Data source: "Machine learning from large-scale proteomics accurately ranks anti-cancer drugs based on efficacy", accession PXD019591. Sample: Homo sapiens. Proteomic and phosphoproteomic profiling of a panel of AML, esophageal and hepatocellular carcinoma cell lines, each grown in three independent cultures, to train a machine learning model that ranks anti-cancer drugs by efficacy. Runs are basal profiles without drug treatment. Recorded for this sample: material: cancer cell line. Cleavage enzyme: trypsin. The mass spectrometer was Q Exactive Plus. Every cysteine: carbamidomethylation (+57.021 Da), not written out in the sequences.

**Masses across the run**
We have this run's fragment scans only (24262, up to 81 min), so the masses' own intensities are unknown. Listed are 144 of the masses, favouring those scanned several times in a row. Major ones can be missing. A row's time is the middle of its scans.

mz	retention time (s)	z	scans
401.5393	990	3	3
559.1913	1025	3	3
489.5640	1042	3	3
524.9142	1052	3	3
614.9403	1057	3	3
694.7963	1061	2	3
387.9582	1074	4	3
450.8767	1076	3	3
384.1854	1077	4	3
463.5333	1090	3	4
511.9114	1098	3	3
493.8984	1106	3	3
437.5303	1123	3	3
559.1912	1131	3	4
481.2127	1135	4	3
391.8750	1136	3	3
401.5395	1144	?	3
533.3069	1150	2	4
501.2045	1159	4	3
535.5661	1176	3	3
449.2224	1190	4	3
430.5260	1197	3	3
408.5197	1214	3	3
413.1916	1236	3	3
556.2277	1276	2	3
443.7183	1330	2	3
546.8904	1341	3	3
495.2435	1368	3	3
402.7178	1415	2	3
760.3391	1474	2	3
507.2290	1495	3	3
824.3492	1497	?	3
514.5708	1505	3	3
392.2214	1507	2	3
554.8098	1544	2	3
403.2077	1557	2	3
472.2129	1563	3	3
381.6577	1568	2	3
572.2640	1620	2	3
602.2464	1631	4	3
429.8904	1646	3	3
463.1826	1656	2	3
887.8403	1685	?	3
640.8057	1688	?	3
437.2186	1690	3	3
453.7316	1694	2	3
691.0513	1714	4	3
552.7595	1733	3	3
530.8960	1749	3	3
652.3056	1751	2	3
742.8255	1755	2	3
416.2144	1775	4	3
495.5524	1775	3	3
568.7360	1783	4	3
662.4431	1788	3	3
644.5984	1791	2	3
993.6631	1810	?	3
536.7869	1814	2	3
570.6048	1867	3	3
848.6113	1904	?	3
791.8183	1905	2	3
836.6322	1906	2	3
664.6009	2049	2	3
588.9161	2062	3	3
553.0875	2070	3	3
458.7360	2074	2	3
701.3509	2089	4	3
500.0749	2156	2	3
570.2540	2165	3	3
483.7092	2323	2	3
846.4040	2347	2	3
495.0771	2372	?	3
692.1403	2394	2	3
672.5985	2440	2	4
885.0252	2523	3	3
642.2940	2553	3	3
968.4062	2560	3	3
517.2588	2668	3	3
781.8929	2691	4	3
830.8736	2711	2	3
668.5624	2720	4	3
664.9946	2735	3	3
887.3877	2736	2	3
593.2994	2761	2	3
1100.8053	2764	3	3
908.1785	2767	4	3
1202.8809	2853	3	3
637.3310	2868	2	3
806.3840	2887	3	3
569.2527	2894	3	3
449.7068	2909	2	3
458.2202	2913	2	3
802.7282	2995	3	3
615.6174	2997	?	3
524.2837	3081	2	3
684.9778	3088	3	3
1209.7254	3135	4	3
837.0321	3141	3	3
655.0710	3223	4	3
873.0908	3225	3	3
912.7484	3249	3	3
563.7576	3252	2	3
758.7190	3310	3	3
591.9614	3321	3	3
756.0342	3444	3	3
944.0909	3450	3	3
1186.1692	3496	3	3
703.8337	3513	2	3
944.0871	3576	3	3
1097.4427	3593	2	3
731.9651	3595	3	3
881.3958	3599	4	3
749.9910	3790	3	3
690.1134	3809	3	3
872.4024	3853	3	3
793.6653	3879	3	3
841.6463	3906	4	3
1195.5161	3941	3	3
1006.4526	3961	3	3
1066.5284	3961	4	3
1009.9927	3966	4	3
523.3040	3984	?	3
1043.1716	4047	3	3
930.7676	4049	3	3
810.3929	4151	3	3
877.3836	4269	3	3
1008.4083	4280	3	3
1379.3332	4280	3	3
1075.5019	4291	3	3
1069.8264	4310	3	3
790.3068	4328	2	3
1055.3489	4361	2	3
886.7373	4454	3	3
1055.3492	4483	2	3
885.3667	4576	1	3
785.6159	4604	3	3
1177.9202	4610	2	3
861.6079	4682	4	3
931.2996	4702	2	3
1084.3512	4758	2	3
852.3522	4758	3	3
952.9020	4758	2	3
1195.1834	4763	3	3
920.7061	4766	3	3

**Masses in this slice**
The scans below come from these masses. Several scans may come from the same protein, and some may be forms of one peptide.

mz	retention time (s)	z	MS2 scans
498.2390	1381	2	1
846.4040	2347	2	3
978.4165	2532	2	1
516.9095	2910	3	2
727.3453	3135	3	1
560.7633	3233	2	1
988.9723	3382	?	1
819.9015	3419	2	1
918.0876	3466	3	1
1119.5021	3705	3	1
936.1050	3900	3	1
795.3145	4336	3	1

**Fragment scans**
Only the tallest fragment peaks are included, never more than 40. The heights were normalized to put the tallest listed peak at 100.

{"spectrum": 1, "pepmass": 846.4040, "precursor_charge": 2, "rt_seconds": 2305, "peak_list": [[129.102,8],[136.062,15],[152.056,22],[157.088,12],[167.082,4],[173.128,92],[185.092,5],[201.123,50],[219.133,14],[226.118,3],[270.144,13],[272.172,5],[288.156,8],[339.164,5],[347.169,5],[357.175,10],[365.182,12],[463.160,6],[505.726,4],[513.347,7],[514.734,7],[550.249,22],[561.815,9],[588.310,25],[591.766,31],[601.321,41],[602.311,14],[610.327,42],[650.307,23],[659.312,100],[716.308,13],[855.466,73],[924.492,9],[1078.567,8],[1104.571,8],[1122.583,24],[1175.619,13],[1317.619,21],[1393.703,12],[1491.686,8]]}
Peak labels: 167.082 -> int SP-H2O, 173.128 -> a2, 185.092 -> int SP, 201.123 -> b2, 219.133 -> y2, 270.144 -> b3-H2O, 288.156 -> b3, 357.175 -> b4-H2O, 463.160 -> int PPTS[+79.9663], 602.311 -> y7, 610.327 -> y13-H3PO4++, 650.307 -> y13-H2O++, 659.312 -> y13++, 716.308 -> int PPTS[+79.9663]PR, 855.466 -> y9, 924.492 -> y10-H3PO4, 1122.583 -> y12-H3PO4, 1317.619 -> y13, 1393.703 -> y15-H3PO4, 1491.686 -> y15
Shortlist: {"TVSSPPTS[+79.9663]PRPGSAATV": 0.95}

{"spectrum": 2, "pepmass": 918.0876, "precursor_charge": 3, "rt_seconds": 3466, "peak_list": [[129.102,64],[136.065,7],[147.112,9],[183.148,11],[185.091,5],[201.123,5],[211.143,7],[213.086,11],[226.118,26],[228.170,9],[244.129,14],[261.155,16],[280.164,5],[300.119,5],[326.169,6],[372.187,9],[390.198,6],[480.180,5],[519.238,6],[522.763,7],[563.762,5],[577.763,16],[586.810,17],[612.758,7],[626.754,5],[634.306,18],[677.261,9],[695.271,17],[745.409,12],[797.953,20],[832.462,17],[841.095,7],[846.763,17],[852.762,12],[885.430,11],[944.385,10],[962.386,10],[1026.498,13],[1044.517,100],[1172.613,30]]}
Peak labels: 129.102 -> y1-H2O, 147.112 -> y1, 183.148 -> int PL-CO, 185.091 -> int PS, 211.143 -> int PL, 228.170 -> int VK, 244.129 -> y2-NH3, 261.155 -> y2, 300.119 -> int PSD, 372.187 -> y3-H2O, 390.198 -> y3, 480.180 -> b5-H3PO4, 519.238 -> y4, 522.763 -> y9++, 586.810 -> y10++, 695.271 -> b7-H3PO4, 745.409 -> y6, 797.953 -> y14++, 832.462 -> y15-H3PO4++, 885.430 -> precursor-H3PO4+++, 1026.498 -> y9-H2O, 1044.517 -> y9, 1172.613 -> y10
Shortlist: {"TGS[+79.9663]DHTNPTS[+79.9663]PLLVKPSDLLEENK": 0.40, "T[+79.9663]GSDHTNPTS[+79.9663]PLLVKPSDLLEENK": 0.25, "TGSDHT[+79.9663]NPTS[+79.9663]PLLVKPSDLLEENK": 0.15}
The doubt is over which residue is modified.

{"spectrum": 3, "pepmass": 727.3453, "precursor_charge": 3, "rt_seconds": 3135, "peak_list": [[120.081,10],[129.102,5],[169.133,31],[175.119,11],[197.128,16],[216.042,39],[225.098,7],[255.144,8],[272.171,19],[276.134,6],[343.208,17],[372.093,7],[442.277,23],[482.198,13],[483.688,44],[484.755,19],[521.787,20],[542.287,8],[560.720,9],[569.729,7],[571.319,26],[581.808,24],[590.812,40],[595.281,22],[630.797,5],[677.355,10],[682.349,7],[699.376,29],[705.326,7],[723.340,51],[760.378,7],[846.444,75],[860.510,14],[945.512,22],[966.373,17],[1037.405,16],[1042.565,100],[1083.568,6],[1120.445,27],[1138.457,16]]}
Peak labels: 120.081 -> Imm-F, 169.133 -> int PV-CO, 175.119 -> y1, 197.128 -> int PV, 216.042 -> Imm-Y(ph), 225.098 -> b2, 255.144 -> y2-NH3, 272.171 -> y2, 276.134 -> int FQ, 343.208 -> y3, 372.093 -> int QY[+79.9663], 442.277 -> y4, 482.198 -> b4, 483.688 -> b7++, 521.787 -> y9++, 560.720 -> b9-H2O++, 569.729 -> b9++, 571.319 -> y5, 595.281 -> b5, 682.349 -> y6-NH3, 699.376 -> y6, 705.326 -> b6-H2O, 723.340 -> b6, 846.444 -> y7, 945.512 -> y8, 966.373 -> b7, 1037.405 -> b8, 1042.565 -> y9, 1120.445 -> b9-H2O, 1138.457 -> b9
Shortlist: {"HSQELQY[+79.9663]ATPVFQEVAPR": 0.99}

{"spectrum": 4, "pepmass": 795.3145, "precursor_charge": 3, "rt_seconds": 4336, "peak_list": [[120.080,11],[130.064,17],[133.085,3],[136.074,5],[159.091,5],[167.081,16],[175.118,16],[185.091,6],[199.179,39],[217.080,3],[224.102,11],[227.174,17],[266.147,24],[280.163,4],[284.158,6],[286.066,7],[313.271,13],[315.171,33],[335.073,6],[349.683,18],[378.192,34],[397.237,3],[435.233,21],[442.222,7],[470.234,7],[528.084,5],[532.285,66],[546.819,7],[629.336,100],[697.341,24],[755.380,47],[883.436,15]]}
Peak labels: 136.074 -> Imm-Y, 159.091 -> Imm-W, 175.118 -> y1, 199.179 -> a2, 217.080 -> int SE, 227.174 -> b2, 315.171 -> y5++, 349.683 -> y6-H3PO4++, 378.192 -> y7-H3PO4++, 435.233 -> y3, 442.222 -> y9-H3PO4++, 532.285 -> y4, 629.336 -> y5, 755.380 -> y7-H3PO4, 883.436 -> y9-H3PO4
Shortlist: {"LLPS[+79.9663]VWSES[+79.9663]EDGAGS[+79.9663]PPPYR": 0.35, "LLPSVWS[+79.9663]ES[+79.9663]EDGAGS[+79.9663]PPPYR": 0.30, "LLPS[+79.9663]VWS[+79.9663]ESEDGAGS[+79.9663]PPPYR": 0.25}
The doubt is over which residue is modified.

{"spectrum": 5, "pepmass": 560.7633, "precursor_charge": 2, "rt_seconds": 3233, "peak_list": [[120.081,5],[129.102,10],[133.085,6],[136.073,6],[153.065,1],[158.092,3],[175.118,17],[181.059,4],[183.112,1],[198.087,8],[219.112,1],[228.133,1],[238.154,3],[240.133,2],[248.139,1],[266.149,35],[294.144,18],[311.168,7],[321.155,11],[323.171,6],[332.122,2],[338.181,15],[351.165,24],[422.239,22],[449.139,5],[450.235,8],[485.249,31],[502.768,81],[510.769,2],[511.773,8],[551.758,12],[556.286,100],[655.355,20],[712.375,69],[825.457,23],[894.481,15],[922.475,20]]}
Peak labels: 120.081 -> Imm-F, 136.073 -> Imm-Y, 158.092 -> y1-NH3, 175.118 -> y1, 198.087 -> b2-H3PO4, 219.112 -> int AF, 228.133 -> int GVA, 311.168 -> b3-H3PO4, 321.155 -> y2-NH3, 338.181 -> y2, 449.139 -> b4-NH3, 485.249 -> y3, 511.773 -> precursor-H3PO4++, 551.758 -> precursor-H2O++, 556.286 -> y4, 655.355 -> y5, 712.375 -> y6, 825.457 -> y7, 894.481 -> y8-H3PO4
Shortlist: {"QS[+79.9663]LGVAFYR": 0.99}

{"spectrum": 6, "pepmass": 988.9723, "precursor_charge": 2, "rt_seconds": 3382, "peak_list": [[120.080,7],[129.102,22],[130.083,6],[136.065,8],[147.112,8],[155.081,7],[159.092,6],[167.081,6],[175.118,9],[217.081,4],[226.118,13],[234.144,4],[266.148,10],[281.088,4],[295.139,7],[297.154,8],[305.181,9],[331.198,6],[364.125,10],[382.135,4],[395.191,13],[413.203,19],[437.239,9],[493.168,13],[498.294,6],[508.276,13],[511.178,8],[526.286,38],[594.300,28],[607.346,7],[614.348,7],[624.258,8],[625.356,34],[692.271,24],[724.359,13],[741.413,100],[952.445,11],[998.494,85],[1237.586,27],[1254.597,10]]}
Peak labels: 129.102 -> y1-H2O, 147.112 -> y1, 226.118 -> int QP, 234.144 -> y2, 281.088 -> b2, 305.181 -> y3, 364.125 -> b3-H2O, 382.135 -> b3, 413.203 -> b4-H3PO4, 437.239 -> int PPIE, 493.168 -> b4-H2O, 508.276 -> int PPIEA, 511.178 -> b4, 526.286 -> b5-H3PO4, 624.258 -> b5, 625.356 -> b6-H3PO4, 741.413 -> y7, 998.494 -> y9, 1237.586 -> y11-NH3
Shortlist: {"S[+79.9663]LTELVQQPCPPIEASK": 0.95}

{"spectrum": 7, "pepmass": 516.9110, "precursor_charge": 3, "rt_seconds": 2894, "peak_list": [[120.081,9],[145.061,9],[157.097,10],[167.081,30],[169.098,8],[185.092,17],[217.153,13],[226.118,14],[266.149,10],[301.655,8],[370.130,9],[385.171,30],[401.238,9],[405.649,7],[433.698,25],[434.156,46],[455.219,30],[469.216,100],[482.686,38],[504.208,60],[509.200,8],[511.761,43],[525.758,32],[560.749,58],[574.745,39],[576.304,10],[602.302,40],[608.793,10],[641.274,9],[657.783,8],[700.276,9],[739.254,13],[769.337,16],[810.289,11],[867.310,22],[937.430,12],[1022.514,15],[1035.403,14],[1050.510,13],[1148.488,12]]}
Peak labels: 157.097 -> int PS-CO, 167.081 -> int PS-H2O, 169.098 -> int PA, 185.092 -> int PS, 217.153 -> y2, 226.118 -> int AGP, 370.130 -> b5++, 385.171 -> b7-H3PO4++, 401.238 -> y4, 405.649 -> b6++, 433.698 -> b8-H3PO4++, 434.156 -> b7++, 469.216 -> b9-H3PO4++, 482.686 -> b8++, 509.200 -> b9-H2O++, 525.758 -> b10-H3PO4++, 574.745 -> b10++, 641.274 -> b5-H3PO4, 657.783 -> b12-H2O++, 739.254 -> b5, 769.337 -> b7-H3PO4, 810.289 -> b6, 867.310 -> b7, 937.430 -> b9-H3PO4, 1035.403 -> b9, 1050.510 -> b10-H3PO4, 1148.488 -> b10
Shortlist: {"RYS[+79.9663]DHAGPAIPSVV": 0.99}

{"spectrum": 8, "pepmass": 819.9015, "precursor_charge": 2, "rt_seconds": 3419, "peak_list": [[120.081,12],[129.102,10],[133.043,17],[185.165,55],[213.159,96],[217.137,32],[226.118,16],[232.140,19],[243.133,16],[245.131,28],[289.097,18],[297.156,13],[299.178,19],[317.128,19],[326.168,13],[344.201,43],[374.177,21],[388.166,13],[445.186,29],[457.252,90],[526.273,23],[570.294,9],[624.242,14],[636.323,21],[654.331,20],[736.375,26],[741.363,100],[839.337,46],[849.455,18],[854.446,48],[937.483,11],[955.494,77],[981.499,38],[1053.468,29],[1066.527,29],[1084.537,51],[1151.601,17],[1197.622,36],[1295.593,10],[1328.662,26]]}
Peak labels: 185.165 -> a2, 213.159 -> b2, 217.137 -> int ML-CO, 226.118 -> int PQ, 232.140 -> y2, 243.133 -> int LE, 245.131 -> int ML, 344.201 -> b3, 457.252 -> y4, 526.273 -> y5-H3PO4, 624.242 -> y5, 654.331 -> y6-H3PO4, 741.363 -> y7-H3PO4, 839.337 -> y7, 854.446 -> y8-H3PO4, 955.494 -> y9-H3PO4, 1053.468 -> y9, 1084.537 -> y10-H3PO4, 1197.622 -> y11-H3PO4, 1295.593 -> y11, 1328.662 -> y12-H3PO4
Shortlist: {"LVMLETLSQS[+79.9663]PQGR": 0.99}

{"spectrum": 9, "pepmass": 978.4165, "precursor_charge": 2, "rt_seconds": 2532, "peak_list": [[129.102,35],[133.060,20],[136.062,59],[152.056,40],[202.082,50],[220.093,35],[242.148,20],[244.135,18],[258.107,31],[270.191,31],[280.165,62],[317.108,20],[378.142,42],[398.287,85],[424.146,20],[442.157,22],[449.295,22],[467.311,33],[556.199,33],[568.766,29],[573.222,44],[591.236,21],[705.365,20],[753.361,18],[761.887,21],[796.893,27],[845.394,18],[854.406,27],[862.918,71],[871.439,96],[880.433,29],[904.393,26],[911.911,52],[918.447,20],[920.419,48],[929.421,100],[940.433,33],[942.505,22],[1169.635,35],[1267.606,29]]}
Peak labels: 133.060 -> y1, 202.082 -> y2-H2O, 220.093 -> y2, 270.191 -> b2, 317.108 -> y3-NH3, 398.287 -> b3, 467.311 -> b4-H3PO4, 573.222 -> y5-H2O, 591.236 -> y5, 753.361 -> b6, 929.421 -> precursor-H3PO4++, 1267.606 -> b11-H3PO4
Shortlist: {"RLKS[+79.9663]STS[+79.9663]FANIQENSN": 0.40, "RLKSS[+79.9663]TS[+79.9663]FANIQENSN": 0.20, "RLKSST[+79.9663]S[+79.9663]FANIQENSN": 0.10, "RLKS[+79.9663]S[+79.9663]TSFANIQENSN": 0.10}
The doubt is over which residue is modified.

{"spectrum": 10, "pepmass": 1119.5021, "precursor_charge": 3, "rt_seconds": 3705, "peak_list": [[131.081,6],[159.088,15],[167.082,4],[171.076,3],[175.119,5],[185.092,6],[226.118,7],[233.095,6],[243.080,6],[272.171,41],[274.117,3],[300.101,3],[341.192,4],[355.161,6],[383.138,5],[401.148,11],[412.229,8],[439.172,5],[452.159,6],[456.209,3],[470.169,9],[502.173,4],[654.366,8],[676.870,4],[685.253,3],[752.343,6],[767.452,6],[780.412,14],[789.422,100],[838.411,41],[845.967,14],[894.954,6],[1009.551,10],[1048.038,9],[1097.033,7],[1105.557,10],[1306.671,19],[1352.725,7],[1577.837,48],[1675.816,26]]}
Peak labels: 175.119 -> y1, 226.118 -> int PQ, 233.095 -> a2, 243.080 -> b2-H2O, 272.171 -> y2, 274.117 -> int SW, 300.101 -> b3-H2O, 341.192 -> y3-H3PO4, 355.161 -> int PQE, 401.148 -> b4-H2O, 412.229 -> y4-H3PO4, 439.172 -> y3, 456.209 -> int PQET, 654.366 -> y6-H3PO4, 676.870 -> y12-H3PO4++, 752.343 -> y6, 767.452 -> y7-H3PO4, 789.422 -> y14-H3PO4++, 838.411 -> y14++, 845.967 -> y15-H3PO4++, 894.954 -> y15++, 1009.551 -> y9-H3PO4, 1048.038 -> y18-H3PO4++, 1097.033 -> y18++, 1105.557 -> y19-H3PO4++, 1352.725 -> y12-H3PO4, 1577.837 -> y14-H3PO4, 1675.816 -> y14
Shortlist: {"EMGTSSQNDVDMSWIPQETLNQINKAS[+79.9663]PR": 0.90}

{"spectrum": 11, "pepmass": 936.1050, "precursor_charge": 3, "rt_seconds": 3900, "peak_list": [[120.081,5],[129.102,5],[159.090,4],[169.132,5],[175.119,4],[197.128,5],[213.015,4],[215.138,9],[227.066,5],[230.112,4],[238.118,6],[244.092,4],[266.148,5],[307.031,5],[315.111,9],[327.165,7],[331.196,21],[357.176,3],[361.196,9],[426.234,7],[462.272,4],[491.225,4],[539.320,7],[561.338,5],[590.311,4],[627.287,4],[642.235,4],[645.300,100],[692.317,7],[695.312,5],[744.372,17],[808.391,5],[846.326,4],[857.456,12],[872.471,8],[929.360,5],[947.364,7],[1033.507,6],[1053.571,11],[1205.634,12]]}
Peak labels: 129.102 -> y1-H2O, 159.090 -> Imm-W, 169.132 -> int PV-CO, 197.128 -> int PV, 215.138 -> int LT, 230.112 -> int TQ, 244.092 -> int QD, 315.111 -> int PGC, 327.165 -> int PGTA, 331.196 -> y3, 357.176 -> int TPGT, 426.234 -> int PGTAV, 491.225 -> y4, 539.320 -> int PGTAVL, 627.287 -> y6-H2O, 642.235 -> b6-H2O, 645.300 -> y6, 744.372 -> y7, 846.326 -> b7, 857.456 -> y8, 929.360 -> b8-H2O, 947.364 -> b8, 1053.571 -> y10
Shortlist: {"ADTQDEWTPGTAVLTS[+79.9663]PVLVPGCPSK": 0.75, "ADTQDEWTPGTAVLT[+79.9663]SPVLVPGCPSK": 0.15}
The doubt is over which residue is modified.

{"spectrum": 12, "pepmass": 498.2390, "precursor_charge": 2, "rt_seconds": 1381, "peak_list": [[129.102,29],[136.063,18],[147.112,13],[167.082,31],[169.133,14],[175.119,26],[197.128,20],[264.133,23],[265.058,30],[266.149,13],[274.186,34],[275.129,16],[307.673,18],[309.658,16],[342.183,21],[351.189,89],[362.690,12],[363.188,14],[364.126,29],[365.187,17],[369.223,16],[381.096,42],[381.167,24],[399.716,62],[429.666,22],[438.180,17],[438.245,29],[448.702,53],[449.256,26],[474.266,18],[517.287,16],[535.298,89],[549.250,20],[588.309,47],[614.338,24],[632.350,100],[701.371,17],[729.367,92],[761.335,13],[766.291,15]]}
Peak labels: 129.102 -> y1-H2O, 147.112 -> y1, 169.133 -> a2, 197.128 -> b2, 265.058 -> int PS[+79.9663], 266.149 -> b3-H3PO4, 351.189 -> y7-H3PO4++, 364.126 -> b3, 399.716 -> y8-H3PO4++, 438.245 -> y4, 448.702 -> y8++, 535.298 -> y5, 632.350 -> y6, 701.371 -> y7-H3PO4
Shortlist: {"VPS[+79.9663]PPPGHK": 0.99}

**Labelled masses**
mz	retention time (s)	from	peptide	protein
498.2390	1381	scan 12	VPS[+79.9663]PPPGHK	TOP1
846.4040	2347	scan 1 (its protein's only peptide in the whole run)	TVSSPPTS[+79.9663]PRPGSAATV	SRP72 (rests on one peptide)
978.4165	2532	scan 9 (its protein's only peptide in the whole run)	RLKS[+79.9663]STS[+79.9663]FANIQENSN (only a guess)	OSTM1, if the peptide is right (rests on one peptide)
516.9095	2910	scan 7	RYS[+79.9663]DHAGPAIPSVV	MARK3
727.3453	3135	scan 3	HSQELQY[+79.9663]ATPVFQEVAPR	MILR1
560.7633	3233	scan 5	QS[+79.9663]LGVAFYR	RAB7A
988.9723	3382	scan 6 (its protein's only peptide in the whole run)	S[+79.9663]LTELVQQPCPPIEASK	CUX1 (rests on one peptide)
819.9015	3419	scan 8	LVMLETLSQS[+79.9663]PQGR	PCBP1
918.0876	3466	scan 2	TGS[+79.9663]DHTNPTS[+79.9663]PLLVKPSDLLEENK (site uncertain)	REPS1
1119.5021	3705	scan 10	EMGTSSQNDVDMSWIPQETLNQINKAS[+79.9663]PR	SSR1
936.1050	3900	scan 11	ADTQDEWTPGTAVLTS[+79.9663]PVLVPGCPSK (site uncertain)	MBD1
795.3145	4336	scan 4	LLPS[+79.9663]VWSES[+79.9663]EDGAGS[+79.9663]PPPYR (site uncertain)	MBD1

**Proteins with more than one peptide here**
- Scans 4 and 11: 2 peptides of Methyl-CpG-binding domain protein 1 (MBD1, Q9UIS9). These scans cover residues 385-404 and 503-528 of its 605 residues.